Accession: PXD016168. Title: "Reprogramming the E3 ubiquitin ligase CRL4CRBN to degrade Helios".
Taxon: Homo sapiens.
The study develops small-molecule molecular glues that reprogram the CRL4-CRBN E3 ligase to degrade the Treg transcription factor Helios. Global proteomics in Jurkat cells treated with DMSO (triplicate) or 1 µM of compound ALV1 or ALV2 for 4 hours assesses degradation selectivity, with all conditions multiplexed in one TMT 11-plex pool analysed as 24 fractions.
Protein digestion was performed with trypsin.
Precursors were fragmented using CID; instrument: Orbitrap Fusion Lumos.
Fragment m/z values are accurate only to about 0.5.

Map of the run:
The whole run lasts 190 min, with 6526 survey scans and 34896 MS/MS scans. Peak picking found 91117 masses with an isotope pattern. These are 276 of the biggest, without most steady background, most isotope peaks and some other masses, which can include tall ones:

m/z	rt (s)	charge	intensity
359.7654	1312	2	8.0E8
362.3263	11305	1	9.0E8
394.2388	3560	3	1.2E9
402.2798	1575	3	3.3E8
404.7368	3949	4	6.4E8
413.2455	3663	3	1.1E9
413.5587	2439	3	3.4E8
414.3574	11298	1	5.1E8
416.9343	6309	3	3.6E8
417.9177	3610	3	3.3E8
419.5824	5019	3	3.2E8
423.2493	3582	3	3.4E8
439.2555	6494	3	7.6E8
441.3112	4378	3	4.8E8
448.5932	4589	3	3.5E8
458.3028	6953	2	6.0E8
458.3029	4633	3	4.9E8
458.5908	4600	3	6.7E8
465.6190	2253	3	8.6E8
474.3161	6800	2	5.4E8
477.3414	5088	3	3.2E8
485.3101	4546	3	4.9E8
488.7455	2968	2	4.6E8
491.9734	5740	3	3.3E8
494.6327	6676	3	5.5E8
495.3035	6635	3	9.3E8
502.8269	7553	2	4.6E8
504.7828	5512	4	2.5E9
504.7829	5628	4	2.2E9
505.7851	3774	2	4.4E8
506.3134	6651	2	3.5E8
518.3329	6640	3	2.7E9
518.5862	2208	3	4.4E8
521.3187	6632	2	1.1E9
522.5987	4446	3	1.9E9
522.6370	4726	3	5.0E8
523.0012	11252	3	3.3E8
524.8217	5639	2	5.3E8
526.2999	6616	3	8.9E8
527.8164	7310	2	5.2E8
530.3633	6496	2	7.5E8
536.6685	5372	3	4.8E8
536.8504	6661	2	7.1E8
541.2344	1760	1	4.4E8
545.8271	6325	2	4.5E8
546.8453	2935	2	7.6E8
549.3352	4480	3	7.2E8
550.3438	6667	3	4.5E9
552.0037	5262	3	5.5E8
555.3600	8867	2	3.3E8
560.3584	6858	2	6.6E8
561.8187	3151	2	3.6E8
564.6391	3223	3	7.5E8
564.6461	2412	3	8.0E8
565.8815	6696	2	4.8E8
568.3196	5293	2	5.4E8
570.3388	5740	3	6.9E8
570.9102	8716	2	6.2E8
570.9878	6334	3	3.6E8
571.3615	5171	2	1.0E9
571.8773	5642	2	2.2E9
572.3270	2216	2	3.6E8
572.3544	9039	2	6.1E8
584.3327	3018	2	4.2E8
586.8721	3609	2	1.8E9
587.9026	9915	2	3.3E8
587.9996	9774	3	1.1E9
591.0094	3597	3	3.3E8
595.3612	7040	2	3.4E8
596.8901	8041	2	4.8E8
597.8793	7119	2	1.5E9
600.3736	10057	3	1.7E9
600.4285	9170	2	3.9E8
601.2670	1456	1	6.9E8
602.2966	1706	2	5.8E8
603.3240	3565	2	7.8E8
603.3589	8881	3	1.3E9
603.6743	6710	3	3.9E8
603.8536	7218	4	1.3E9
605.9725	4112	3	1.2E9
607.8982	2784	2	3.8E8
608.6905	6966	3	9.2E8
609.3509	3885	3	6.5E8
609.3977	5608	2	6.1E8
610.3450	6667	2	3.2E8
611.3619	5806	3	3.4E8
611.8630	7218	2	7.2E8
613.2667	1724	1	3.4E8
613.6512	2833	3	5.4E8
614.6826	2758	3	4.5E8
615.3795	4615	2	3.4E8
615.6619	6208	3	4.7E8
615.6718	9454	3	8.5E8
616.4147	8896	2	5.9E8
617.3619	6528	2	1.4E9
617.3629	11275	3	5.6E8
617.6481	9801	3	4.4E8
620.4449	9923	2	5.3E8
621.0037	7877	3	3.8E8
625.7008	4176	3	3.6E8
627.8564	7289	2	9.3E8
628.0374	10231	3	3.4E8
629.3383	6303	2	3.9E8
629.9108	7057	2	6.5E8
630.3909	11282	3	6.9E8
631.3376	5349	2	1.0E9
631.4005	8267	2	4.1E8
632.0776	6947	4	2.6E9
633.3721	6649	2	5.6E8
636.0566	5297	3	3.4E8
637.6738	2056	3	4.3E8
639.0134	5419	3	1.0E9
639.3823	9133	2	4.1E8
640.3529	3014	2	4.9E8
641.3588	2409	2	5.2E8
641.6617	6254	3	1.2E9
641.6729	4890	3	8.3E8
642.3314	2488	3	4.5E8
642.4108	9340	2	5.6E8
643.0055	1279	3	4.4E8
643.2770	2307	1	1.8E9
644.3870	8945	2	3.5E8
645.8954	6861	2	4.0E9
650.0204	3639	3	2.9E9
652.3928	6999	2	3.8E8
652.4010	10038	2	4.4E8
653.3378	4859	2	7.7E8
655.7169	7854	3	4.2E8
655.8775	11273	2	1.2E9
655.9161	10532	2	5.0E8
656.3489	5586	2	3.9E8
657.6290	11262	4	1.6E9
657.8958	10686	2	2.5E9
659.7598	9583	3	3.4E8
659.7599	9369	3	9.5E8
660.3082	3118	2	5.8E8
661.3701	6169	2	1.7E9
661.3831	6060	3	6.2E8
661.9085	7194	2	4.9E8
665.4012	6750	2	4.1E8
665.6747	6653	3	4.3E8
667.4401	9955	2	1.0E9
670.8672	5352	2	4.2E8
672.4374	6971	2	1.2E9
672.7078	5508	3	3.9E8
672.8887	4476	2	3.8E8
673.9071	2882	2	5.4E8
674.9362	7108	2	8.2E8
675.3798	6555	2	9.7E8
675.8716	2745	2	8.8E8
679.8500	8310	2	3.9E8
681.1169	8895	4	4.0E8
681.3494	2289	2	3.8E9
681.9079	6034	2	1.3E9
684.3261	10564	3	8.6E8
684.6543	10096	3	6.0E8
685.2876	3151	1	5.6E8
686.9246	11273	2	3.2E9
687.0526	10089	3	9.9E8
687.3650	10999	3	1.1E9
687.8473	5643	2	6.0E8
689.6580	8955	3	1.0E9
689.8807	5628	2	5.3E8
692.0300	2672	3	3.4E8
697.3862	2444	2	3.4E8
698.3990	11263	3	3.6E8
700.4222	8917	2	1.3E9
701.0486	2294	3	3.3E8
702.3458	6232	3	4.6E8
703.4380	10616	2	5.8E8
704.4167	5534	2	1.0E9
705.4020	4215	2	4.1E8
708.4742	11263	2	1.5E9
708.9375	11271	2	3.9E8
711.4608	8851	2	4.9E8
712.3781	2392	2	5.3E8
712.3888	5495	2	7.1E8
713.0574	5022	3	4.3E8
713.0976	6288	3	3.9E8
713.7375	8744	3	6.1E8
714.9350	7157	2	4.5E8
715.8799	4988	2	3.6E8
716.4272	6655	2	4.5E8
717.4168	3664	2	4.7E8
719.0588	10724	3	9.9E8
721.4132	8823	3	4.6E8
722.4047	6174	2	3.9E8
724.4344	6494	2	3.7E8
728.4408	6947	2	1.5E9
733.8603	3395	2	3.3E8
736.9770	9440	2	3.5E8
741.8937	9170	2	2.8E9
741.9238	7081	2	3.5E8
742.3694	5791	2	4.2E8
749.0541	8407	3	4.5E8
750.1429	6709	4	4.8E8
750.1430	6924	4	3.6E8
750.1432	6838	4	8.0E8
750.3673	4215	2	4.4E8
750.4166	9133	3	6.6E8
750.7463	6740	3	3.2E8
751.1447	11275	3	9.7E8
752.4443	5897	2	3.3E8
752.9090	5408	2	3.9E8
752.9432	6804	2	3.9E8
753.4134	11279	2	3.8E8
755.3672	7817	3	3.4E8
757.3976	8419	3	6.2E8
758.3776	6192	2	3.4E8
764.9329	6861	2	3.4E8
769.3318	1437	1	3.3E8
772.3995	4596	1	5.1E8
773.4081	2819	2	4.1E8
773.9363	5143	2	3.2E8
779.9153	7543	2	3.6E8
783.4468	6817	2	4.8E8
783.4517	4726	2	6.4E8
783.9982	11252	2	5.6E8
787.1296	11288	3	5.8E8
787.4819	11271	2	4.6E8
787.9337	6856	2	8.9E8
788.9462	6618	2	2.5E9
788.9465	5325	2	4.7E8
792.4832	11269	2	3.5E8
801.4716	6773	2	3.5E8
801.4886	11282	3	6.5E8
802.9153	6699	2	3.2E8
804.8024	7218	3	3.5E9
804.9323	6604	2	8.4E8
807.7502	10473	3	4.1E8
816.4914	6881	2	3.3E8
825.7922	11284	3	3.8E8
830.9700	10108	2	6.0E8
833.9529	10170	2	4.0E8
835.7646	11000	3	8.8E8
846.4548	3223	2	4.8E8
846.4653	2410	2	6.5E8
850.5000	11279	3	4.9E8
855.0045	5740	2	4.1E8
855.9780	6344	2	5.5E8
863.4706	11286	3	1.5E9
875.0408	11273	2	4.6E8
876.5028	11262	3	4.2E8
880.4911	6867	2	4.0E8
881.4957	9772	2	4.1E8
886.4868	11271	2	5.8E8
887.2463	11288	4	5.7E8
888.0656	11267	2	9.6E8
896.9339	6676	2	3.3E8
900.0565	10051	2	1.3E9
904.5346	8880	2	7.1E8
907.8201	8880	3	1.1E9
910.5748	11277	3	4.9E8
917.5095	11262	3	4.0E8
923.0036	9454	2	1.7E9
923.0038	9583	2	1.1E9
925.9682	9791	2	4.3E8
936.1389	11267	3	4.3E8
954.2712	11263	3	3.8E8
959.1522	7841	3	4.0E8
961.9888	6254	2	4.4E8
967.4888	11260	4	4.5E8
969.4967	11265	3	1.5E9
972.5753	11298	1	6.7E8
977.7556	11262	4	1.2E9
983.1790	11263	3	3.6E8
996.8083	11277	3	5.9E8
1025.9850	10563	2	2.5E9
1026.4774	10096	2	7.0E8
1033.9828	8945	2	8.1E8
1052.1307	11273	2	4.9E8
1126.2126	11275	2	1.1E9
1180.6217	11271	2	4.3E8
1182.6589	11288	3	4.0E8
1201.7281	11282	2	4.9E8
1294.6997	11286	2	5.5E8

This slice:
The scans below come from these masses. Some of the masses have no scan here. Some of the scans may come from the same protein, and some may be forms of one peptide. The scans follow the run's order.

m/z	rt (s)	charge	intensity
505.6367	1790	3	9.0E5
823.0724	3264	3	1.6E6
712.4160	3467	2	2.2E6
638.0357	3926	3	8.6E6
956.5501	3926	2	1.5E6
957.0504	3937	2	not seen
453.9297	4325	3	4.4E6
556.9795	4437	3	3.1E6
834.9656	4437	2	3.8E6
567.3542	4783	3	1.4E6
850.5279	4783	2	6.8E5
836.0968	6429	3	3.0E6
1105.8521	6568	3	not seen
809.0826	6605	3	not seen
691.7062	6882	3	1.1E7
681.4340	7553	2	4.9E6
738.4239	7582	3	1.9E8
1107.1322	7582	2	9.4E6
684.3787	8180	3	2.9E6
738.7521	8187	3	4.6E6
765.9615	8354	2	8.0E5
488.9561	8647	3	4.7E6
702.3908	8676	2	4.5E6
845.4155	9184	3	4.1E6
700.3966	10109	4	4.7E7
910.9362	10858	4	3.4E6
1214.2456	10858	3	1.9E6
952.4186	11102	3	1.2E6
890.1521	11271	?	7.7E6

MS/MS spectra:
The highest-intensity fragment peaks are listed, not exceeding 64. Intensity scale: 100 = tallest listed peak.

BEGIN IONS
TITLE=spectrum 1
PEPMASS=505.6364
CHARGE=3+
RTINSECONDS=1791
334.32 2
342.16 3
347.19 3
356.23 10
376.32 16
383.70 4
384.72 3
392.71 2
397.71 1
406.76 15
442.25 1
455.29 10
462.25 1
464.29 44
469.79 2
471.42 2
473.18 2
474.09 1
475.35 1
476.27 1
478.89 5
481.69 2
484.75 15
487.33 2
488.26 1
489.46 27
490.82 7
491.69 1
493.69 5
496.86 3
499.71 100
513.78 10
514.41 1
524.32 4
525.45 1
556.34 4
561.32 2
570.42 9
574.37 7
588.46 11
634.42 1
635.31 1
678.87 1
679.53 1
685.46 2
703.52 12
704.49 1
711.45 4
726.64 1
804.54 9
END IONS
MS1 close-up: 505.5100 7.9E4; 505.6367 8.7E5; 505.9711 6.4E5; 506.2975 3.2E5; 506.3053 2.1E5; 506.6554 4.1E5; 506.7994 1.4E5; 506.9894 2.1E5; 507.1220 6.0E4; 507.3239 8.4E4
Top candidate: [TMT6plex]-ATATHTDVLK[TMT6plex]
Posterior probability: 0.95
Source protein: Nucleolar protein 6 (NOL6, Q9H6R4)
Peak identities: 347.19 [b(5)-H2O^2] | 356.23 [b(5)^2] | 376.32 [y(1)] | 406.76 [b(6)^2] | 455.29 [b(3)-H2O or b(7)-H2O^2] | 464.29 [b(7)^2] | 489.46 [y(2)] | 499.71 [precursor-H2O^3] | 513.78 [b(8)^2] | 556.34 [b(4)-H2O] | 570.42 [b(9)^2 or y(3)-H2O] | 574.37 [b(4)] | 588.46 [y(3)] | 685.46 [y(4)-H2O] | 703.52 [y(4)] | 704.49 [y(4) iso1] | 711.45 [b(5)] | 804.54 [y(5)]

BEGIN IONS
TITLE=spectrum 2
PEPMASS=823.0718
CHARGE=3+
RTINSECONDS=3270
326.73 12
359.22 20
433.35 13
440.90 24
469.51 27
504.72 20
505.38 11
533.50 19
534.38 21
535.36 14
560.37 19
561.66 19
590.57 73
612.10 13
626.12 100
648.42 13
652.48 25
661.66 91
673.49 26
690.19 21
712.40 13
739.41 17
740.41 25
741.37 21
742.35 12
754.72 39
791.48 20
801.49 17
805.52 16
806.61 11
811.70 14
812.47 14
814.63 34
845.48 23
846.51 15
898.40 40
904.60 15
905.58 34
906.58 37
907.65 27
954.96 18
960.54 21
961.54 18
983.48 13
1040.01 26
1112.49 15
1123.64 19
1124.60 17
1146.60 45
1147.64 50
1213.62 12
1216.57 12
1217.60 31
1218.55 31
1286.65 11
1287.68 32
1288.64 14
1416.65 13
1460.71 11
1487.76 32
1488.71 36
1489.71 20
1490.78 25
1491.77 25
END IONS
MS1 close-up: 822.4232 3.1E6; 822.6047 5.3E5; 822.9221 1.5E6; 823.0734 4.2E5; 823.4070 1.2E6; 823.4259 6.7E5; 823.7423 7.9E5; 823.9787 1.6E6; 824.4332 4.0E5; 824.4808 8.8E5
Top candidate: [TMT6plex]-STPHLDGAGGGAAGEDGDLGLGSAR
Posterior probability: 0.99
Source protein: Leucine-rich repeat and fibronectin type III domain-containing protein 1 (LRFN1, Q9P244)
Peak identities: 326.73 [b(4)^2] | 440.90 [b(6)^2] | 469.51 [b(7)^2] | 533.50 [b(9)^2] | 560.37 [y(6)] | 590.57 [b(11)^2] | 626.12 [b(12)^2] | 652.48 [b(4) or b(13)-H2O^2] | 661.66 [b(13)^2] | 673.49 [y(7)] | 690.19 [b(14)^2] | 754.72 [b(15)^2] | 845.48 [y(9)] | 846.51 [y(9) iso1] | 898.40 [b(18)^2] | 960.54 [y(10)] | 1146.60 [y(12)] | 1217.60 [y(13)]

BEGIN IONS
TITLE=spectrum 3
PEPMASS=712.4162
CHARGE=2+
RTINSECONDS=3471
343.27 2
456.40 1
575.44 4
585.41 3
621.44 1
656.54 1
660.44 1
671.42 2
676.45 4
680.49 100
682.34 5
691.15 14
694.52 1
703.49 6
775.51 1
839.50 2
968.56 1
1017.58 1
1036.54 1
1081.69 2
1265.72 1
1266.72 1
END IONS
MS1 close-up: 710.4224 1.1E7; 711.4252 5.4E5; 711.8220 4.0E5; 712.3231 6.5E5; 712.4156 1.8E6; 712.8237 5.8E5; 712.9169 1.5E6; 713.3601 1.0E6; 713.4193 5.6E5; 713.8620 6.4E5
Top candidate: [TMT6plex]-LLEAM[Oxidation]GTSK[TMT6plex]
Posterior probability: 0.90
Source protein: Protein FAM32A (FAM32A, Q9Y421)
Peak identities: 343.27 [b(1)] | 456.40 [b(2)] | 585.41 [b(3)] | 656.54 [b(4)] | 703.49 [precursor-H2O^2]

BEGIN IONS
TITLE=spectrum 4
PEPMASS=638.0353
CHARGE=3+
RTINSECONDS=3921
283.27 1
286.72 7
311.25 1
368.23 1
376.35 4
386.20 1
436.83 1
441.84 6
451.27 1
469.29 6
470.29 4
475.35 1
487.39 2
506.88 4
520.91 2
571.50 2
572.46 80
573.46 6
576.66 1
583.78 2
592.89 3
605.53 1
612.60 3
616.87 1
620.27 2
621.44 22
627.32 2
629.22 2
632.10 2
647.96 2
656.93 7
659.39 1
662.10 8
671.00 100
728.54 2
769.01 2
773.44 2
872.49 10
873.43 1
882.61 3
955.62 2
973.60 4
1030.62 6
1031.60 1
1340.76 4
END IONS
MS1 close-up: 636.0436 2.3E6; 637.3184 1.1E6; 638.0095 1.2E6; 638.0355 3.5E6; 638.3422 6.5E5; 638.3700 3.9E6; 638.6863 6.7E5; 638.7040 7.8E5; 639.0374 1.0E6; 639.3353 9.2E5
Top candidate: [TMT6plex]-GAEATNVTGPGGVPVK[TMT6plex]
Posterior probability: 0.99
Source protein: Y-box-binding protein 2 (YBX2, Q9Y2T7)
Peak identities: 286.72 [y(3)^2] | 376.35 [y(1)] | 441.84 [y(7)^2] | 469.29 [b(3)-H2O] | 475.35 [y(2)] | 506.88 [b(9)-H2O^2] | 520.91 [y(9)^2] | 572.46 [y(3)] | 573.46 [y(3) iso1] | 583.78 [b(11)-H2O^2] | 592.89 [b(11)^2] | 612.60 [b(12)-H2O^2] | 621.44 [b(12)^2] | 627.32 [y(11)^2] | 659.39 [b(5)] | 662.10 [b(13)-H2O^2] | 671.00 [b(13)^2] | 728.54 [y(5)] | 773.44 [b(6)] | 872.49 [b(7)] | 873.43 [b(7) iso1] | 882.61 [y(7)] | 955.62 [b(8)-H2O] | 973.60 [b(8)] | 1030.62 [b(9)] | 1031.60 [b(9) iso1] | 1340.76 [b(13)]

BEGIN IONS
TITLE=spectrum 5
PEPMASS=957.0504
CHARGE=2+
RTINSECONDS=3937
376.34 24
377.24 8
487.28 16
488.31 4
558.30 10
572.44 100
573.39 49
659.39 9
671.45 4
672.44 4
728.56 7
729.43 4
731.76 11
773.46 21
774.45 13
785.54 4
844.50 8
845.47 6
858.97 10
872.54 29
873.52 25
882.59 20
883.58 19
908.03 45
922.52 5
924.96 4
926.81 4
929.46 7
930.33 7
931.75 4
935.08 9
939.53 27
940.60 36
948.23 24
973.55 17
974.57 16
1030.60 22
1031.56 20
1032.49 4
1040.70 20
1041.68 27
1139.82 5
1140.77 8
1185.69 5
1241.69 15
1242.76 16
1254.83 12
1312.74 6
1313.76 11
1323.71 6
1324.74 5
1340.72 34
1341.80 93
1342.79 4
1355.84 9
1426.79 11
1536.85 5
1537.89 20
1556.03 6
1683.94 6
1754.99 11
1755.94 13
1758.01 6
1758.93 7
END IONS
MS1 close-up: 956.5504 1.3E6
Top candidate: [TMT6plex]-GAEATNVTGPGGVPVK[TMT6plex] with an M+1 precursor
Posterior probability: 0.50
Other possibilities: [TMT6plex]-GAEATN[Deamidated]VTGPGGVPVK[TMT6plex] 0.50
Source protein: Y-box-binding protein 2 (YBX2, Q9Y2T7)
Peak identities (top candidate): 376.34 [y(1)] | 377.24 [y(1) iso1] | 487.28 [b(3)] | 488.31 [b(3) iso1] | 558.30 [b(4)] | 572.44 [y(3)] | 573.39 [y(3) iso1] | 659.39 [b(5)] | 671.45 [y(4)] | 728.56 [y(5)] | 773.46 [b(6)] | 774.45 [b(6) iso1] | 785.54 [y(6)] | 844.50 [a(7)] | 872.54 [b(7)] | 882.59 [y(7)] | 922.52 [y(8)-NH3] | 939.53 [y(8)] | 973.55 [b(8)] | 1030.60 [b(9)] | 1040.70 [y(9)] | 1139.82 [y(10)] | 1241.69 [b(12)] | 1312.74 [a(13)] | 1323.71 [b(13)-NH3] | 1324.74 [b(13)-NH3 iso1] | 1340.72 [b(13)] | 1536.85 [b(15)] | 1537.89 [y(14)-NH3]

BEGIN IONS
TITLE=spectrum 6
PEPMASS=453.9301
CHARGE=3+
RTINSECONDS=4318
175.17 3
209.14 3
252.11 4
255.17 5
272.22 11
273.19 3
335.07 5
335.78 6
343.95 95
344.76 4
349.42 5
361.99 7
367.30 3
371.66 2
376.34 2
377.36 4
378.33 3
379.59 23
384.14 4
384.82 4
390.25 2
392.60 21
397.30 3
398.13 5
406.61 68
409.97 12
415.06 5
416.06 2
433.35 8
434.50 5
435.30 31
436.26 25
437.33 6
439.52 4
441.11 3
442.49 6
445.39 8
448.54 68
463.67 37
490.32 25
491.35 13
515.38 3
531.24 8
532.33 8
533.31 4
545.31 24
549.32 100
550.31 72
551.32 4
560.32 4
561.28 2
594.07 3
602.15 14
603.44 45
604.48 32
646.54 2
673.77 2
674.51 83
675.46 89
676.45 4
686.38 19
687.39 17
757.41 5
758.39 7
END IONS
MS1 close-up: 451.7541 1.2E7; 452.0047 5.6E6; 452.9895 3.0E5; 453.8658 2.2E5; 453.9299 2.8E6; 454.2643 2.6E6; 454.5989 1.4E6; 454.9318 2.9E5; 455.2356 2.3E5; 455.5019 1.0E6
Top candidate: [TMT6plex]-FLLAHNYPR
Posterior probability: 0.99
Source protein: Ubiquitin carboxyl-terminal hydrolase 34 (USP34, Q70CQ2)
Peak identities: 175.17 [y(1)] | 255.17 [y(2)-NH3] | 272.22 [y(2)] | 343.95 [y(5)^2] | 377.36 [b(1)] | 379.59 [y(6)^2] | 406.61 [b(5)^2] | 435.30 [y(3)] | 463.67 [b(6)^2] | 490.32 [b(2)] | 532.33 [y(4)-NH3] | 545.31 [b(7)^2] | 549.32 [y(4)] | 603.44 [b(3)] | 674.51 [b(4)] | 686.38 [y(5)] | 757.41 [y(6)]

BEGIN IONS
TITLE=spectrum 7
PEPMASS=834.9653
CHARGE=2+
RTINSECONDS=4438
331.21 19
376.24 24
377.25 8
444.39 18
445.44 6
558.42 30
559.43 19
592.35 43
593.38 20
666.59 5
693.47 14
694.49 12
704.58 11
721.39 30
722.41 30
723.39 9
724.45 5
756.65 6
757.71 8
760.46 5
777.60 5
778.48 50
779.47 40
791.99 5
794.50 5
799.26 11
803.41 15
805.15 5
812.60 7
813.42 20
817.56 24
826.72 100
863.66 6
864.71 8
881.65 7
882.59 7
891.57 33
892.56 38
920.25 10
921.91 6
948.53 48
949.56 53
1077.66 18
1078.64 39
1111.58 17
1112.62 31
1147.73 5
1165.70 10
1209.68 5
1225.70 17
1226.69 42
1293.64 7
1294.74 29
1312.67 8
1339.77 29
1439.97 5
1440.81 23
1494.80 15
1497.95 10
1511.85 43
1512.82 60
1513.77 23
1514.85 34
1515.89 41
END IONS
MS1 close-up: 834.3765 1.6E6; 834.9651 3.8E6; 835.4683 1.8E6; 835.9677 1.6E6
Top candidate: [TMT6plex]-TLNYGLGESEK[TMT6plex]
Posterior probability: 0.99
Source protein: Protein-lysine N-methyltransferase SMYD4 (SMYD4, Q8IYR2)
Peak identities: 331.21 [b(1)] | 376.24 [y(1)] | 377.25 [y(1) iso1] | 444.39 [b(2)] | 445.44 [b(2) iso1] | 558.42 [b(3)] | 592.35 [y(3)] | 593.38 [y(3) iso1] | 693.47 [a(4)] | 721.39 [y(4) or b(4)] | 778.48 [y(5) or b(5)] | 863.66 [a(6)] | 891.57 [y(6)] | 948.53 [y(7)] | 1077.66 [b(8)] | 1111.58 [y(8)] | 1147.73 [b(9)-NH3] | 1225.70 [y(9)] | 1293.64 [b(10)]

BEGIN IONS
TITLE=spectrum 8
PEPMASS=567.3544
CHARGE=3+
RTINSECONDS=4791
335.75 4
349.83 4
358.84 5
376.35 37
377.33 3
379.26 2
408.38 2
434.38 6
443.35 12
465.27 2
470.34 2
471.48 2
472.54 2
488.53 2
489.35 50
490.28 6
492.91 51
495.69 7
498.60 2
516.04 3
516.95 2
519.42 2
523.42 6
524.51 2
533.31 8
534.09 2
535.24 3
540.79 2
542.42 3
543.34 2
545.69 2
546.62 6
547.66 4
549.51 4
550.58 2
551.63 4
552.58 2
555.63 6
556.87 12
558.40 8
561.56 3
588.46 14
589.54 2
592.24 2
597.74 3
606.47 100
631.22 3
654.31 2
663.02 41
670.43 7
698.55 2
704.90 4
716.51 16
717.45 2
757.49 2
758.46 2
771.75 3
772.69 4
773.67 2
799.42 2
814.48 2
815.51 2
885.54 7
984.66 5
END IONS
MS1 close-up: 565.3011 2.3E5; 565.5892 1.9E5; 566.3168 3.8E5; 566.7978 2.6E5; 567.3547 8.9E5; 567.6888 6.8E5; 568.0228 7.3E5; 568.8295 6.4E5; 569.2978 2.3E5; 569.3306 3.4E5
Top candidate: [TMT6plex]-VAAAQSQVQVLK[TMT6plex]
Posterior probability: 0.99
Source protein: Kinesin-like protein KIF7 (KIF7, Q2M1P5)
Peak identities: 376.35 [y(1)] | 377.33 [y(1) iso1] | 379.26 [b(6)^2] | 443.35 [a(3) or b(7)^2] | 489.35 [y(2)] | 490.28 [y(2) iso1] | 492.91 [b(8)^2] | 516.04 [y(7)^2] | 542.42 [b(4)] | 556.87 [b(9)^2] | 588.46 [y(3)] | 589.54 [y(3) iso1] | 606.47 [b(10)^2] | 663.02 [b(11)^2] | 670.43 [b(5)] | 716.51 [y(4)] | 717.45 [y(4) iso1] | 757.49 [b(6)] | 815.51 [y(5)] | 885.54 [b(7)] | 984.66 [b(8)]

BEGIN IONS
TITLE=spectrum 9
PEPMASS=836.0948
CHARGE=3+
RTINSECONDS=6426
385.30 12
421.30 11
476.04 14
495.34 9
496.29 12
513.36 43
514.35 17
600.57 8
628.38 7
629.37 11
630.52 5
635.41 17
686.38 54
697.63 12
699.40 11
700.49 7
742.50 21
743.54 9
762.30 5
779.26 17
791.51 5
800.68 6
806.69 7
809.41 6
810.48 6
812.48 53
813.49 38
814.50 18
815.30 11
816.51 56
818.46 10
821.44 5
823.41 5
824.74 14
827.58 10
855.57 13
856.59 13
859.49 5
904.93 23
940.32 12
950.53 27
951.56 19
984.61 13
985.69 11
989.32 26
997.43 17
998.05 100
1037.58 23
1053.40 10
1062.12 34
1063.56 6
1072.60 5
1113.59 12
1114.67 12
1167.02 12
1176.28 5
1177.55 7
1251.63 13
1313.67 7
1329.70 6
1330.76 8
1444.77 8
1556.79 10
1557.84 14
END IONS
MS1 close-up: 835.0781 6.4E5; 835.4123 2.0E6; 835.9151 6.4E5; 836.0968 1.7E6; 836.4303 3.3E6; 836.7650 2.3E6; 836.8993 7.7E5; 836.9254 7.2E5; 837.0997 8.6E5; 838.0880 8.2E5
Top candidate: [TMT6plex]-VGENILEESENLHNADQPLR
Posterior probability: 0.99
Source protein: Eukaryotic translation initiation factor 3 subunit C (EIF3C, Q99613) (or a close relative)
Peak identities: 385.30 [y(3)] | 476.04 [y(8)^2] | 495.34 [y(4)-H2O] | 496.29 [y(4)-NH3] | 513.36 [y(4)] | 514.35 [y(4) iso1] | 628.38 [y(5)] | 629.37 [b(4)] | 630.52 [b(4) iso1] | 697.63 [y(12)^2] | 699.40 [y(6)] | 742.50 [b(5)] | 743.54 [b(5) iso1] | 779.26 [b(12)^2] | 813.49 [y(7)] | 814.50 [y(7) iso1] | 827.58 [a(6)] | 855.57 [b(6)] | 904.93 [b(14)^2] | 940.32 [b(15)^2] | 950.53 [y(8)] | 951.56 [y(8) iso1] | 984.61 [b(7)] | 997.43 [b(16)^2] | 1063.56 [y(9)] | 1113.59 [b(8)] | 1167.02 [b(19)^2] | 1177.55 [y(10)] | 1329.70 [b(10)] | 1556.79 [b(12)]

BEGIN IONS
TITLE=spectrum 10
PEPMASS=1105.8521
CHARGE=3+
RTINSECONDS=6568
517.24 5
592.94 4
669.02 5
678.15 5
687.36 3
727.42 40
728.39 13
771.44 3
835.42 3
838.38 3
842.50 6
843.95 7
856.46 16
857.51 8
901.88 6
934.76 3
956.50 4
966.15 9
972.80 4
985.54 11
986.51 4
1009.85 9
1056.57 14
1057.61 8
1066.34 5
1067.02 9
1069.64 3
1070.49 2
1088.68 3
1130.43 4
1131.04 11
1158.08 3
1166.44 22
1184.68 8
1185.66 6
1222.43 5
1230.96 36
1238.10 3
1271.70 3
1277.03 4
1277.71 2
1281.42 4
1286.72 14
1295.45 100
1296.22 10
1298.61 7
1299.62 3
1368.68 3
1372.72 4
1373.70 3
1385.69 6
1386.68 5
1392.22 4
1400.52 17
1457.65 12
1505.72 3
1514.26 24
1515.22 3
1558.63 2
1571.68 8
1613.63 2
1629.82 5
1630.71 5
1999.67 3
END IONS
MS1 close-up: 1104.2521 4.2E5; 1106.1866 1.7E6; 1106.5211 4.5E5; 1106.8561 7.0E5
Top candidate: [TMT6plex]-HC[Carbamidomethyl]TTINIDSTWQDESNQAEEPLNIDR
Posterior probability: 0.99
Source protein: Ubiquitin carboxyl-terminal hydrolase 34 (USP34, Q70CQ2)
Peak identities: 517.24 [y(4)] | 727.42 [y(6)] | 728.39 [y(6) iso1] | 838.38 [y(7)-H2O] | 842.50 [b(5)] | 843.95 [b(12)^2] | 856.46 [y(7)] | 857.51 [y(7) iso1] | 956.50 [b(6)] | 966.15 [b(14)^2] | 985.54 [y(8)] | 986.51 [y(8) iso1] | 1009.85 [b(15)^2] | 1056.57 [y(9)] | 1057.61 [y(9) iso1] | 1069.64 [b(7)] | 1166.44 [b(18)^2] | 1184.68 [y(10) or b(8)] | 1230.96 [b(19)^2] | 1271.70 [b(9)] | 1295.45 [b(20)^2] | 1298.61 [y(11)] | 1299.62 [y(11) iso1] | 1368.68 [y(12)-NH3] | 1372.72 [b(10)] | 1373.70 [b(10) iso1] | 1385.69 [y(12)] | 1386.68 [y(12) iso1] | 1400.52 [b(22)^2] | 1457.65 [b(23)^2] | 1571.68 [b(25)^2] | 1629.82 [y(14)] | 1630.71 [y(14) iso1]

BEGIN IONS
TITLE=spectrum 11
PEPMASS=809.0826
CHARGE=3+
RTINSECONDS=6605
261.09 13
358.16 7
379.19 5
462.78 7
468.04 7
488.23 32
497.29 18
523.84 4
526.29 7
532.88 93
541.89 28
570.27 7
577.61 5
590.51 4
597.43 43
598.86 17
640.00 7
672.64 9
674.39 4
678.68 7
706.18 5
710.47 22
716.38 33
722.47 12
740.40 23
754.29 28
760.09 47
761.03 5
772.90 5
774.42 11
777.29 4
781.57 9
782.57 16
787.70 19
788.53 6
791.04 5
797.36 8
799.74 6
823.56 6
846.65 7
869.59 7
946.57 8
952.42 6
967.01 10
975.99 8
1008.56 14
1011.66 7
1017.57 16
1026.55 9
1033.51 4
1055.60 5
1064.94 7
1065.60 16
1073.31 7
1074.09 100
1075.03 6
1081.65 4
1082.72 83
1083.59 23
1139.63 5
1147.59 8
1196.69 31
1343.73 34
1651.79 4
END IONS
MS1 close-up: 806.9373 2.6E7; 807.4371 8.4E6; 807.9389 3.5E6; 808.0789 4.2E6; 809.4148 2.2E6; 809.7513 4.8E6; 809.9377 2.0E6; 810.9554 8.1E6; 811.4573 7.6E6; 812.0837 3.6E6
Top candidate: [TMT6plex]-QPAAPETSAPVNSGDPTTTILE
Posterior probability: 0.99
Source protein: Y-box-binding protein 2 (YBX2, Q9Y2T7)
Peak identities: 261.09 [y(2)] | 358.16 [b(1)] | 526.29 [b(3)] | 541.89 [b(9)^2] | 597.43 [b(4)] | 640.00 [b(11)^2] | 740.40 [b(13)^2] | 760.09 [b(14)-H2O^2] | 774.42 [y(7)] | 823.56 [b(6)] | 946.57 [y(9)] | 967.01 [b(18)-H2O^2] | 975.99 [b(18)^2] | 1011.66 [b(8)] | 1017.57 [b(19)-H2O^2] | 1026.55 [b(19)^2] | 1033.51 [y(10)] | 1065.60 [b(9)-NH3] | 1074.09 [b(20)-H2O^2] | 1082.72 [b(9)] | 1083.59 [b(9) iso1] | 1139.63 [b(21)^2] | 1147.59 [y(11)] | 1343.73 [y(13)] | 1651.79 [b(15)]

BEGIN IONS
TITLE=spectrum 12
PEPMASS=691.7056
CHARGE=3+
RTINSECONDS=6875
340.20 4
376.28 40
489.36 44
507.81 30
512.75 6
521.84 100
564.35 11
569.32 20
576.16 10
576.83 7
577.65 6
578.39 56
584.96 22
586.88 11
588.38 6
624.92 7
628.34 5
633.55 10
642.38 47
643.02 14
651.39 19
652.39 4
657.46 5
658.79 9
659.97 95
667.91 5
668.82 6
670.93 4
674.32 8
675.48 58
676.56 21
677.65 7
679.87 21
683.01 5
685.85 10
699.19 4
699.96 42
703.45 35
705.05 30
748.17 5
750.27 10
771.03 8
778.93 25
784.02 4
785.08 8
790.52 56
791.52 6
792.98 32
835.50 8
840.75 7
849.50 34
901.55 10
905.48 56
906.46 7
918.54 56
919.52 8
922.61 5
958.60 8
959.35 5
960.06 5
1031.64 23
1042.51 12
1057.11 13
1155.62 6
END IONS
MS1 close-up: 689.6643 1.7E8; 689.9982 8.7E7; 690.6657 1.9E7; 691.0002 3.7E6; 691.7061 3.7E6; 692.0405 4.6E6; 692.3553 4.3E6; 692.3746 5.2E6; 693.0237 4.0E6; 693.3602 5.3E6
Top candidate: [TMT6plex]-SSLADSDHLQDWLK[TMT6plex]
Posterior probability: 0.99
Source protein: Ubiquitin carboxyl-terminal hydrolase 34 (USP34, Q70CQ2)
Peak identities: 376.28 [y(1)] | 489.36 [y(2)] | 512.75 [b(8)-H2O^2] | 521.84 [b(8)^2] | 569.32 [b(9)-H2O^2] | 578.39 [b(9)^2] | 584.96 [y(7)^2] | 588.38 [b(4)] | 633.55 [b(10)-H2O^2 or y(8)-H2O^2] | 642.38 [y(8)^2 or b(10)^2] | 657.46 [y(3)-H2O] | 675.48 [y(3)] | 676.56 [y(3) iso1] | 699.96 [b(11)^2] | 703.45 [b(5)] | 778.93 [y(11)^2] | 784.02 [b(12)-H2O^2] | 790.52 [y(4)] | 791.52 [y(4) iso1] | 792.98 [b(12)^2] | 835.50 [y(12)^2] | 849.50 [b(13)^2] | 901.55 [y(5)-NH3] | 905.48 [b(7)] | 906.46 [b(7) iso1] | 918.54 [y(5)] | 919.52 [y(5) iso1] | 1031.64 [y(6)] | 1042.51 [b(8)] | 1155.62 [b(9)]

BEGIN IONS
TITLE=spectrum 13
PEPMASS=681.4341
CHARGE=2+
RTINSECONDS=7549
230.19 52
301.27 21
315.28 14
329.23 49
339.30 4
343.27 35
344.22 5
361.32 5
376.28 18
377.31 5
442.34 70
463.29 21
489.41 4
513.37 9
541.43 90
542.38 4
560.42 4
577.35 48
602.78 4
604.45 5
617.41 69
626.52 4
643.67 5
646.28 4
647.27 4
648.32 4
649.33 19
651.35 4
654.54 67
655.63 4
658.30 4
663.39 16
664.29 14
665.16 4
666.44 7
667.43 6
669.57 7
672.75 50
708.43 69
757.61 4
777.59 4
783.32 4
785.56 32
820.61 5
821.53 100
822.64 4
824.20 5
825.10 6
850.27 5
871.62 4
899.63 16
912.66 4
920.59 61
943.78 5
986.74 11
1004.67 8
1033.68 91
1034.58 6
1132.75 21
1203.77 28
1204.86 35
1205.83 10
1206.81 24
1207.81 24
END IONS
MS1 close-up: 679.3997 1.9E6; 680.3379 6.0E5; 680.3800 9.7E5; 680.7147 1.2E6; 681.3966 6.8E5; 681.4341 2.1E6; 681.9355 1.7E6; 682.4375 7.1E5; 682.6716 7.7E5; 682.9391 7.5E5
Top candidate: [TMT6plex]-VLVLMNSK[TMT6plex]
Posterior probability: 0.99
Source protein: Serine/threonine-protein phosphatase 4 regulatory subunit 3B (PPP4R3B, Q5MIZ7)
Peak identities: 301.27 [a(1)] | 329.23 [b(1)] | 376.28 [y(1)] | 377.31 [y(1) iso1] | 442.34 [b(2)] | 463.29 [y(2)] | 513.37 [a(3)] | 541.43 [b(3)] | 542.38 [b(3) iso1] | 560.42 [y(3)-NH3] | 577.35 [y(3)] | 626.52 [a(4)] | 654.54 [b(4)] | 655.63 [b(4) iso1] | 672.75 [precursor-H2O^2] | 708.43 [y(4)] | 757.61 [a(5)] | 785.56 [b(5)] | 821.53 [y(5)] | 822.64 [y(5) iso1] | 871.62 [a(6)] | 899.63 [b(6)] | 920.59 [y(6)] | 986.74 [b(7)] | 1033.68 [y(7)] | 1034.58 [y(7) iso1]

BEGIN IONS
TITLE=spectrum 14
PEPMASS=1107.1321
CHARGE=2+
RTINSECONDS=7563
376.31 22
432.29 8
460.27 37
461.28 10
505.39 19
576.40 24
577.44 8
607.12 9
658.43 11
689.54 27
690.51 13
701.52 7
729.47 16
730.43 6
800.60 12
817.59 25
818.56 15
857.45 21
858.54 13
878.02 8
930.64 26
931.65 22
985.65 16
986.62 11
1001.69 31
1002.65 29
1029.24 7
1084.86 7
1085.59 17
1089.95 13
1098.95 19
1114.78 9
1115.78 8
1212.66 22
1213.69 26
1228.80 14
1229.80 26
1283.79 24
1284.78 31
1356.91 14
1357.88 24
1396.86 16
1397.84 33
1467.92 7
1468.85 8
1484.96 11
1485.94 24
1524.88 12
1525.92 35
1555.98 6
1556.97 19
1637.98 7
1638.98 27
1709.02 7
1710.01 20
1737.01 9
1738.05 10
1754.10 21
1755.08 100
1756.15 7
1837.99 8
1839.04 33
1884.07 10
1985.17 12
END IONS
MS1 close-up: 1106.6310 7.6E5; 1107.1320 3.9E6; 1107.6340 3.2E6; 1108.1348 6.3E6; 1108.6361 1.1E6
Top candidate: [TMT6plex]-TEPTAQQNLALQLAEK[TMT6plex]
Posterior probability: 0.99
Source protein: Eukaryotic translation initiation factor 3 subunit C (EIF3C, Q99613) (or a close relative)
Peak identities: 376.31 [y(1)] | 432.29 [a(2)] | 460.27 [b(2)] | 461.28 [b(2) iso1] | 505.39 [y(2)] | 576.40 [y(3)] | 577.44 [y(3) iso1] | 658.43 [b(4)] | 689.54 [y(4)] | 690.51 [y(4) iso1] | 701.52 [a(5)] | 729.47 [b(5)] | 730.43 [b(5) iso1] | 800.60 [y(5)-NH3] | 817.59 [y(5)] | 818.56 [y(5) iso1] | 857.45 [b(6)] | 858.54 [b(6) iso1] | 930.64 [y(6)] | 985.65 [b(7)] | 986.62 [b(7) iso1] | 1001.69 [y(7)] | 1114.78 [y(8)] | 1212.66 [b(9)] | 1228.80 [y(9)] | 1283.79 [b(10)] | 1356.91 [y(10)] | 1396.86 [b(11)] | 1467.92 [y(11)-NH3] | 1468.85 [y(11)-NH3 iso1] | 1484.96 [y(11)] | 1524.88 [b(12)] | 1555.98 [y(12)] | 1637.98 [b(13)] | 1638.98 [y(13)-H2O] | 1709.02 [b(14)] | 1737.01 [y(14)-NH3] | 1738.05 [y(14)-NH3 iso1] | 1754.10 [y(14)] | 1837.99 [b(15)]

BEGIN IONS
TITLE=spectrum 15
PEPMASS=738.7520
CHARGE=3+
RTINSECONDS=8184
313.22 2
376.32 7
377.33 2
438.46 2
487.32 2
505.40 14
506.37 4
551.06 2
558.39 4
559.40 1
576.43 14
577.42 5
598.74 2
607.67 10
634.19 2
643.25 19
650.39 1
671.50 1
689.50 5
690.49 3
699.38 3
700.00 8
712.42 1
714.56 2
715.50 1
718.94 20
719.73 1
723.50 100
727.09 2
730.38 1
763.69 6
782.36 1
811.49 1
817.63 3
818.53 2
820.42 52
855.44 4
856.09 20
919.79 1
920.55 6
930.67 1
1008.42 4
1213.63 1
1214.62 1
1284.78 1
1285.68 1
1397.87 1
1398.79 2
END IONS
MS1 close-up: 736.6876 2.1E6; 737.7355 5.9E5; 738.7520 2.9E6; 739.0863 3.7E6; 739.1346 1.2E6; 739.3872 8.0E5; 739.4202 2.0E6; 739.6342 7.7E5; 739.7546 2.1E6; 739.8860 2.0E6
Top candidate: [TMT6plex]-TEPTAQQN[Deamidated]LALQLAEK[TMT6plex]
Posterior probability: 0.45
Other possibilities: [TMT6plex]-TEPTAQ[Deamidated]QNLALQLAEK[TMT6plex] 0.15; [TMT6plex]-TEPTAQQ[Deamidated]NLALQLAEK[TMT6plex] 0.10; another sequence or form 0.30
Source protein: Eukaryotic translation initiation factor 3 subunit C (EIF3C, Q99613) (or a close relative), if the peptide is right
Peak identities (top candidate): 376.32 [y(1)] | 377.33 [y(1) iso1] | 487.32 [y(2)-H2O] | 505.40 [y(2)] | 506.37 [y(2) iso1] | 576.43 [y(3)] | 577.42 [y(3) iso1] | 607.67 [b(9)^2] | 643.25 [b(10)^2] | 689.50 [y(4)] | 699.38 [b(11)^2] | 763.69 [b(12)^2] | 817.63 [y(5)] | 818.53 [y(5) iso1] | 820.42 [b(13)^2] | 855.44 [b(14)^2]

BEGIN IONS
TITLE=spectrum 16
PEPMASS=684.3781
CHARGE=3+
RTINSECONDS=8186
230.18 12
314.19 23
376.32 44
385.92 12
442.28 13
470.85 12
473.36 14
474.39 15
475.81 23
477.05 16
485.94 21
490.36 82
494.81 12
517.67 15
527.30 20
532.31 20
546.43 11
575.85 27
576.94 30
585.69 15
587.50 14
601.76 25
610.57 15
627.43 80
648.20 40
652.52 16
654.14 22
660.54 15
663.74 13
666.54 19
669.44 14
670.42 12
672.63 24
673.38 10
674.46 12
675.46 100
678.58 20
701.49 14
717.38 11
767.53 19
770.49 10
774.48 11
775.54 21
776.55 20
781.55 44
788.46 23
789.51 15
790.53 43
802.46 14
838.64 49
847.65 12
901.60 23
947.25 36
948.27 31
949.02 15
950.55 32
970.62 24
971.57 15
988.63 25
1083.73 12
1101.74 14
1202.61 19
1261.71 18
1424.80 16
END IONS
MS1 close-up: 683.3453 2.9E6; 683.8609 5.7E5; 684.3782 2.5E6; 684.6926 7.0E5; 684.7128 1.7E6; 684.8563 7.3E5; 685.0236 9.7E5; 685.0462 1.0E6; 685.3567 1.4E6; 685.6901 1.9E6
Top candidate: [TMT6plex]-MILNSLSLC[Carbamidomethyl]YHNK[TMT6plex]
Posterior probability: 0.99
Source protein: tRNA-dihydrouridine(20) synthase [NAD(P)+]-like (DUS2, Q9NX74)
Peak identities: 376.32 [y(1)] | 442.28 [b(6)-H2O^2] | 473.36 [y(2)-NH3] | 474.39 [b(2)] | 475.81 [y(5)^2] | 485.94 [b(7)-H2O^2] | 490.36 [y(2)] | 494.81 [b(7)^2] | 532.31 [y(6)^2] | 575.85 [y(7)^2] | 587.50 [b(3)] | 627.43 [y(3)] | 678.58 [precursor-H2O^3] | 701.49 [b(4)] | 770.49 [b(5)-H2O] | 781.55 [b(11)^2] | 788.46 [b(5)] | 790.53 [y(4)] | 838.64 [b(12)^2] | 901.60 [b(6)] | 950.55 [y(5)] | 970.62 [b(7)-H2O] | 971.57 [b(7)-H2O iso1] | 988.63 [b(7)] | 1083.73 [b(8)-H2O] | 1101.74 [b(8)] | 1261.71 [b(9)] | 1424.80 [b(10)]

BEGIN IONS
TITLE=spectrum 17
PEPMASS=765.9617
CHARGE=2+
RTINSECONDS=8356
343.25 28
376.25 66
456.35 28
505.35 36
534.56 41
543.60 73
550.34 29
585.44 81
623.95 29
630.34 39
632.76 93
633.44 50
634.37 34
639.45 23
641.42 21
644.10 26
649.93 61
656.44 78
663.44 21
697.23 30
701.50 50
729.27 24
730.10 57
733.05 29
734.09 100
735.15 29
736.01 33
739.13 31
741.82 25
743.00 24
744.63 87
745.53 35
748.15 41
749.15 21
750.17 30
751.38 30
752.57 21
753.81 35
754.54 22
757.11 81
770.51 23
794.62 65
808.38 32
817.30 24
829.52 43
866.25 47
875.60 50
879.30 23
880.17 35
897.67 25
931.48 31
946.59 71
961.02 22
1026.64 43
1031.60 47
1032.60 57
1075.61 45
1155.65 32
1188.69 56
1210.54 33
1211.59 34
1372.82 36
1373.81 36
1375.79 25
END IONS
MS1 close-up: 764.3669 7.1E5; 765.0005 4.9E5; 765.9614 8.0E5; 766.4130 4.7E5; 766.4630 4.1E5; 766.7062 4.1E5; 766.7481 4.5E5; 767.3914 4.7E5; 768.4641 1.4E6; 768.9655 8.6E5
Top candidate: [TMT6plex]-LLEALQEEK[TMT6plex]
Posterior probability: 0.99
Source protein: Centrosomal protein of 63 kDa (CEP63, Q96MT8)
Peak identities: 343.25 [b(1)] | 376.25 [y(1)] | 456.35 [b(2)] | 505.35 [y(2)] | 585.44 [b(3)] | 656.44 [b(4)] | 757.11 [precursor-H2O^2] | 875.60 [y(5)] | 897.67 [b(6)] | 946.59 [y(6)] | 1026.64 [b(7)] | 1075.61 [y(7)] | 1155.65 [b(8)] | 1188.69 [y(8)]

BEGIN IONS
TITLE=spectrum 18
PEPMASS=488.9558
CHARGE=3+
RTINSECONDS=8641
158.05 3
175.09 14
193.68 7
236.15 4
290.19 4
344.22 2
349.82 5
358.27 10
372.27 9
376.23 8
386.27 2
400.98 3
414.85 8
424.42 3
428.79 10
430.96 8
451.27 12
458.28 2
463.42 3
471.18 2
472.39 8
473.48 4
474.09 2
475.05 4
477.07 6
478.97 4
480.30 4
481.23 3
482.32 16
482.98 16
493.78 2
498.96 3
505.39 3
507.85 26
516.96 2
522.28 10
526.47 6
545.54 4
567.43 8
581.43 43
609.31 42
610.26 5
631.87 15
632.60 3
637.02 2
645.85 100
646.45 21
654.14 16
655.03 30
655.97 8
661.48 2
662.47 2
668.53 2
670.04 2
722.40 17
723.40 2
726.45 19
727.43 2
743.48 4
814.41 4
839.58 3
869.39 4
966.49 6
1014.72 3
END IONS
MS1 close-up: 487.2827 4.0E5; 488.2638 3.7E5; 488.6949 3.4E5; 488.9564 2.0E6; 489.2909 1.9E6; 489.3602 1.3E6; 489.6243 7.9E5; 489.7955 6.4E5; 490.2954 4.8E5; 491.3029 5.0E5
Top candidate: [TMT6plex]-RLPFLSAFER
Posterior probability: 0.99
Source protein: E3 SUMO-protein ligase ZBED1 (ZBED1, O96006)
Peak identities: 175.09 [y(1)] | 193.68 [b(1)^2] | 358.27 [a(1)] | 372.27 [b(4)^2] | 386.27 [b(1)] | 428.79 [b(5)^2] | 451.27 [y(3)] | 472.39 [b(6)^2] | 482.32 [b(2)-NH3] | 482.98 [precursor-H2O^3] | 507.85 [b(7)^2] | 522.28 [y(4)] | 581.43 [b(8)^2] | 609.31 [y(5)] | 610.26 [y(5) iso1] | 645.85 [b(9)^2] | 722.40 [y(6)] | 723.40 [y(6) iso1] | 726.45 [b(4)-NH3] | 727.43 [b(4)-NH3 iso1] | 743.48 [b(4)] | 839.58 [b(5)-NH3] | 869.39 [y(7)] | 966.49 [y(8)] | 1014.72 [b(7)]

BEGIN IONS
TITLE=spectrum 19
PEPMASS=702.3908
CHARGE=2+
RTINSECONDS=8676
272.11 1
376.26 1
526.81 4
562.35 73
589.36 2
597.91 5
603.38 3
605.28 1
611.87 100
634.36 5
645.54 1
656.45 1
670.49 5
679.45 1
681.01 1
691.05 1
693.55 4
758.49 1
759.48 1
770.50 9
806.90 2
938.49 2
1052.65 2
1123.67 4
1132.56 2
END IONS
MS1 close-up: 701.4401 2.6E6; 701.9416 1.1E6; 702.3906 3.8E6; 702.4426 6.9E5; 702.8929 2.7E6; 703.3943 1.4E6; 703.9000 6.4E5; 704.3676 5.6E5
Top candidate: [TMT6plex]-AIELNPANAVY
Posterior probability: 0.90
Source protein: Small glutamine-rich tetratricopeptide repeat-containing protein alpha (SGTA, O43765)
Peak identities: 634.36 [y(6)] | 656.45 [b(4)] | 693.55 [precursor-H2O^2] | 770.50 [b(5)] | 1052.65 [b(8)] | 1123.67 [b(9)]

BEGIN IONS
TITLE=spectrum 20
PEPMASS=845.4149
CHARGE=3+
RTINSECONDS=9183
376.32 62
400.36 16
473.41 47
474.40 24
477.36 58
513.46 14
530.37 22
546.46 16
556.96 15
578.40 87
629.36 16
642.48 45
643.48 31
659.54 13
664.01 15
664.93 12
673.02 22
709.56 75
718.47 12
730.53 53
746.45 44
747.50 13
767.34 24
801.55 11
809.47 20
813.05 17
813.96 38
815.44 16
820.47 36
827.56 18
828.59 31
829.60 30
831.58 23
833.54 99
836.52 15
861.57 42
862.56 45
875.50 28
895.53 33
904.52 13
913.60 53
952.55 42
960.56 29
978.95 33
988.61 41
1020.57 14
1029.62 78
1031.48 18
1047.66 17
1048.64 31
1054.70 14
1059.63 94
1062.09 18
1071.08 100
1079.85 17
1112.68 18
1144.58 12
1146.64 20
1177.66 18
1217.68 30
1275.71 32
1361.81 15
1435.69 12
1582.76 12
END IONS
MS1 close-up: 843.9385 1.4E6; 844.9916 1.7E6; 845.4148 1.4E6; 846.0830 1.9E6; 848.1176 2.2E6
Top candidate: [TMT6plex]-PFDSAQLASEC[Carbamidomethyl]FGGEMTTK[TMT6plex]
Posterior probability: 0.99
Source protein: Ubiquitin carboxyl-terminal hydrolase 34 (USP34, Q70CQ2)
Peak identities: 376.32 [y(1)] | 477.36 [y(2)] | 530.37 [b(8)^2] | 578.40 [y(3)] | 629.36 [b(10)-H2O^2] | 709.56 [y(4)] | 718.47 [b(11)^2] | 820.47 [b(13)^2] | 875.50 [b(6)] | 895.53 [y(6)] | 904.52 [b(15)-H2O^2] | 913.60 [b(15)^2] | 952.55 [y(7)] | 960.56 [a(7)] | 978.95 [b(16)^2] | 988.61 [b(7)] | 1020.57 [b(17)-H2O^2] | 1029.62 [b(17)^2] | 1059.63 [b(8)] | 1071.08 [b(18)-H2O^2] | 1146.64 [b(9)] | 1275.71 [b(10)] | 1435.69 [b(11)] | 1582.76 [b(12)]

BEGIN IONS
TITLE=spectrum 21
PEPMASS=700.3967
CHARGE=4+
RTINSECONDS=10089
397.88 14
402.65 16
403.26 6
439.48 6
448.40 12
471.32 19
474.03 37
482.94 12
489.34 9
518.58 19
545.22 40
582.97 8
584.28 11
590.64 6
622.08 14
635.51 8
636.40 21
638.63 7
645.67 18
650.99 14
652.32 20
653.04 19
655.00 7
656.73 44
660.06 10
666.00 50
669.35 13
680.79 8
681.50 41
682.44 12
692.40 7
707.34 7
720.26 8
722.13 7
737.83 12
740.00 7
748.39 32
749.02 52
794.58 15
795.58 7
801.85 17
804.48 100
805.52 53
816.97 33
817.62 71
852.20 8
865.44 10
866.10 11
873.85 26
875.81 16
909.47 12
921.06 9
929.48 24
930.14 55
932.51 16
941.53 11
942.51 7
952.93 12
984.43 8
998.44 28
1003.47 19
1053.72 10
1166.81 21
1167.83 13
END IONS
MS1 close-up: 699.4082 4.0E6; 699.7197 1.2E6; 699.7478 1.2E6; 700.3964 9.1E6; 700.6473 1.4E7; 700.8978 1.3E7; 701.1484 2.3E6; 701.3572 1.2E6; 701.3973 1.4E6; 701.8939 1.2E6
Top candidate: [TMT6plex]-QLPLLTSALHGLQQQHPAFSGVAR
Posterior probability: 0.99
Source protein: Nucleolar protein 6 (NOL6, Q9H6R4)
Peak identities: 471.32 [b(2) or y(5)-H2O] | 489.34 [y(5)] | 545.22 [y(15)^3] | 582.97 [y(16)^3] | 636.40 [y(6)] | 666.00 [b(16)^3] | 669.35 [y(19)^3] | 681.50 [b(4)] | 682.44 [b(4) iso1] | 707.34 [y(7)] | 720.26 [y(13)^2] | 737.83 [b(12)^2] | 748.39 [y(14)^2] | 794.58 [b(5)] | 795.58 [b(5) iso1] | 801.85 [b(13)^2] | 804.48 [y(8)] | 805.52 [y(8) iso1] | 816.97 [y(15)^2] | 873.85 [y(16)^2] | 929.48 [b(15)^2] | 941.53 [y(9)] | 942.51 [y(9) iso1] | 998.44 [b(16)^2] | 1053.72 [b(8)] | 1166.81 [b(9)] | 1167.83 [b(9) iso1]

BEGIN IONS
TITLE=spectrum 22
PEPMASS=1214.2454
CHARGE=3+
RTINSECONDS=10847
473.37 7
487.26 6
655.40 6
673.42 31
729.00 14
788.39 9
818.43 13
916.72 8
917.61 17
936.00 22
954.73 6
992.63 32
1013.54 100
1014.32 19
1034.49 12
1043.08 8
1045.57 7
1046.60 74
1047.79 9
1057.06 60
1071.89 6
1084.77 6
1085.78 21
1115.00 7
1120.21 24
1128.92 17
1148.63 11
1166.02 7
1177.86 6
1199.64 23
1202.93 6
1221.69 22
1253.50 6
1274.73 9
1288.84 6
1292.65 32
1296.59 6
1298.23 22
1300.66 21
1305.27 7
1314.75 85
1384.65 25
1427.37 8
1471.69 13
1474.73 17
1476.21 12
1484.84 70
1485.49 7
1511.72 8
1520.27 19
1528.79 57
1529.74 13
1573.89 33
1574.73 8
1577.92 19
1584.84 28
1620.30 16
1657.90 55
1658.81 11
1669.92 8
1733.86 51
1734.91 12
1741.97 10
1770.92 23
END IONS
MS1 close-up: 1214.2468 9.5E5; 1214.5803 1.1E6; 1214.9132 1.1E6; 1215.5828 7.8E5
Top candidate: [TMT6plex]-PC[Carbamidomethyl]PAYVEPMTVVC[Carbamidomethyl]HLEGSGQWPQDAEAVQR
Posterior probability: 0.99
Source protein: Nucleolar protein 6 (NOL6, Q9H6R4)
Peak identities: 473.37 [y(4)] | 487.26 [b(2)] | 673.42 [y(6)] | 788.39 [y(7)] | 818.43 [b(5)] | 917.61 [b(6)] | 936.00 [b(14)^2] | 954.73 [y(17)^2] | 992.63 [b(15)^2] | 1013.54 [y(9)] | 1034.49 [y(18)^2] | 1046.60 [b(7)] | 1047.79 [b(7) iso1] | 1057.06 [b(16)^2] | 1085.78 [b(17)^2] | 1120.21 [b(18)-H2O^2] | 1128.92 [b(18)^2] | 1148.63 [b(19)-H2O^2] | 1199.64 [y(10)] | 1221.69 [b(20)^2] | 1274.73 [b(9)] | 1298.23 [y(23)^2] | 1314.75 [b(21)^2] | 1384.65 [y(12)] | 1427.37 [b(23)^2] | 1471.69 [y(13)] | 1474.73 [b(11)] | 1484.84 [b(24)^2] | 1520.27 [b(25)^2 or y(27)-H2O^2] | 1528.79 [y(14)] | 1529.74 [y(14) iso1] | 1573.89 [b(12)] | 1574.73 [b(12) iso1] | 1577.92 [y(28)^2] | 1584.84 [b(26)^2] | 1620.30 [b(27)^2] | 1657.90 [y(29)^2 or y(15)] | 1669.92 [b(28)^2] | 1733.86 [b(13) or b(29)^2] | 1770.92 [y(16)]

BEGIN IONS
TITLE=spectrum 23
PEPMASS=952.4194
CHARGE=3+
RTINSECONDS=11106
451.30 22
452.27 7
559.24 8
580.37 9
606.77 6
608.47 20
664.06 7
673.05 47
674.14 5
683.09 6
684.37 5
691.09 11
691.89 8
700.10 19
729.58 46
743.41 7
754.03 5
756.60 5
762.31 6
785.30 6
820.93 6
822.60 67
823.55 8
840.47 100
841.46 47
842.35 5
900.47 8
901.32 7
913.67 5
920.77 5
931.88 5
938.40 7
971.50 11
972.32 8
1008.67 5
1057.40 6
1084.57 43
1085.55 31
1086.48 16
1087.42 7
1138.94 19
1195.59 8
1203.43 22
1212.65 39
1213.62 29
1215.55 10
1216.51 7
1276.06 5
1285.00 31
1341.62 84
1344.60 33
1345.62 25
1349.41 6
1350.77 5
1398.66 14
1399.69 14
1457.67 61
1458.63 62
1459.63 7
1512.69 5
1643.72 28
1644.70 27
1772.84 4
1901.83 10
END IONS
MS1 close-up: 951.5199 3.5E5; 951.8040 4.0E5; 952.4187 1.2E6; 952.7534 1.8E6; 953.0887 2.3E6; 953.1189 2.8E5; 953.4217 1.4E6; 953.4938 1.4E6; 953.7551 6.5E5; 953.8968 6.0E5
Top candidate: [TMT6plex]-MC[Carbamidomethyl]YTDADEELWQEDPYEYIR
Posterior probability: 0.99
Source protein: Importin-7 (IPO7, O95373)
Peak identities: 451.30 [y(3)] | 452.27 [y(3) iso1] | 580.37 [y(4)] | 606.77 [y(9)^2] | 608.47 [b(8)^2] | 673.05 [b(9)^2] | 684.37 [b(3)] | 691.09 [y(10)-H2O^2] | 700.10 [y(10)^2] | 729.58 [b(10)^2] | 743.41 [y(5)] | 756.60 [y(11)^2] | 785.30 [b(4)] | 820.93 [y(12)^2] | 822.60 [b(11)^2] | 840.47 [y(6)] | 841.46 [y(6) iso1] | 900.47 [b(5)] | 938.40 [y(7)-NH3] | 971.50 [b(6)] | 972.32 [b(6) iso1] | 1008.67 [b(14)^2] | 1084.57 [y(8)] | 1085.55 [y(8) iso1] | 1138.94 [b(16)^2] | 1195.59 [y(9)-NH3] | 1203.43 [b(17)^2] | 1212.65 [y(9)] | 1213.62 [y(9) iso1] | 1215.55 [b(8)] | 1216.51 [b(8) iso1] | 1285.00 [b(18)^2] | 1344.60 [b(9)] | 1345.62 [b(9) iso1] | 1398.66 [y(10)] | 1399.69 [y(10) iso1] | 1457.67 [b(10)] | 1458.63 [b(10) iso1] | 1643.72 [b(11)] | 1644.70 [b(11) iso1]

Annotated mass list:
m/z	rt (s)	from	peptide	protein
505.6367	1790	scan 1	[TMT6plex]-ATATHTDVLK[TMT6plex]	NOL6
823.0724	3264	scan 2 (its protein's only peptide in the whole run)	[TMT6plex]-STPHLDGAGGGAAGEDGDLGLGSAR	LRFN1 (rests on one peptide)
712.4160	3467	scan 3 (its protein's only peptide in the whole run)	[TMT6plex]-LLEAM[Oxidation]GTSK[TMT6plex]	FAM32A (rests on one peptide)
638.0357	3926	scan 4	[TMT6plex]-GAEATNVTGPGGVPVK[TMT6plex]	YBX2
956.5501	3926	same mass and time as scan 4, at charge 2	[TMT6plex]-GAEATNVTGPGGVPVK[TMT6plex]	YBX2
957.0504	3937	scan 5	[TMT6plex]-GAEATNVTGPGGVPVK[TMT6plex] with an M+1 precursor (uncertain)	YBX2
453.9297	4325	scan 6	[TMT6plex]-FLLAHNYPR	USP34
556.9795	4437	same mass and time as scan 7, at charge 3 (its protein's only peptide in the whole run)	[TMT6plex]-TLNYGLGESEK[TMT6plex]	SMYD4 (rests on one peptide)
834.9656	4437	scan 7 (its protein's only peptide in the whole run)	[TMT6plex]-TLNYGLGESEK[TMT6plex]	SMYD4 (rests on one peptide)
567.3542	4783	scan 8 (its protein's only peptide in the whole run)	[TMT6plex]-VAAAQSQVQVLK[TMT6plex]	KIF7 (rests on one peptide)
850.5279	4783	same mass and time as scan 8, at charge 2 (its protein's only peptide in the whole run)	[TMT6plex]-VAAAQSQVQVLK[TMT6plex]	KIF7 (rests on one peptide)
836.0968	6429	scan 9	[TMT6plex]-VGENILEESENLHNADQPLR	EIF3C (or a close relative)
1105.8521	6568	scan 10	[TMT6plex]-HC[Carbamidomethyl]TTINIDSTWQDESNQAEEPLNIDR	USP34
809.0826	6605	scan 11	[TMT6plex]-QPAAPETSAPVNSGDPTTTILE	YBX2
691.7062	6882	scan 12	[TMT6plex]-SSLADSDHLQDWLK[TMT6plex]	USP34
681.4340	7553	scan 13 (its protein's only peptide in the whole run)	[TMT6plex]-VLVLMNSK[TMT6plex]	PPP4R3B (rests on one peptide)
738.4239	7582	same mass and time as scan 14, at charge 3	[TMT6plex]-TEPTAQQNLALQLAEK[TMT6plex]	EIF3C (or a close relative)
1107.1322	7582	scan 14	[TMT6plex]-TEPTAQQNLALQLAEK[TMT6plex]	EIF3C (or a close relative)
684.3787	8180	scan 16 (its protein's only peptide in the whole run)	[TMT6plex]-MILNSLSLC[Carbamidomethyl]YHNK[TMT6plex]	DUS2 (rests on one peptide)
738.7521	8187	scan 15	[TMT6plex]-TEPTAQQN[Deamidated]LALQLAEK[TMT6plex] (only a guess)	EIF3C (or a close relative), if the peptide is right
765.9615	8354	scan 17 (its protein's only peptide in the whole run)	[TMT6plex]-LLEALQEEK[TMT6plex]	CEP63 (rests on one peptide)
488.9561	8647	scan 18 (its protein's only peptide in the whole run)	[TMT6plex]-RLPFLSAFER	ZBED1 (rests on one peptide)
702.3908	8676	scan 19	[TMT6plex]-AIELNPANAVY	SGTA
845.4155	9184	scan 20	[TMT6plex]-PFDSAQLASEC[Carbamidomethyl]FGGEMTTK[TMT6plex]	USP34
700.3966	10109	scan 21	[TMT6plex]-QLPLLTSALHGLQQQHPAFSGVAR	NOL6
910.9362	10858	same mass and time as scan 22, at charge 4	[TMT6plex]-PC[Carbamidomethyl]PAYVEPMTVVC[Carbamidomethyl]HLEGSGQWPQDAEAVQR	NOL6
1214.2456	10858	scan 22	[TMT6plex]-PC[Carbamidomethyl]PAYVEPMTVVC[Carbamidomethyl]HLEGSGQWPQDAEAVQR	NOL6
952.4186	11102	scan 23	[TMT6plex]-MC[Carbamidomethyl]YTDADEELWQEDPYEYIR	IPO7
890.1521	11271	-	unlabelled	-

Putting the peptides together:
- Scans 1, 21 and 22: 3 peptides of Nucleolar protein 6 (NOL6, Q9H6R4). These scans cover residues 727-756, 779-788 and 833-856 of its 1146 residues.
- Scans 4, 5 and 11: 2 peptides of Y-box-binding protein 2 (YBX2, Q9Y2T7). These scans cover residues 154-169 and 343-364 of its 364 residues.
- Scans 6, 10, 12 and 20: 4 peptides of Ubiquitin carboxyl-terminal hydrolase 34 (USP34, Q70CQ2). These scans cover residues 84-109, 1645-1658, 2193-2211 and 2671-2679 of its 3546 residues.
- Scans 9 and 14: 2 peptides of Eukaryotic translation initiation factor 3 subunit C (EIF3C, Q99613). These scans cover residues 420-439 and 847-862 of its 913 residues. Each could also come from a close relative. Scan 15 may belong here too.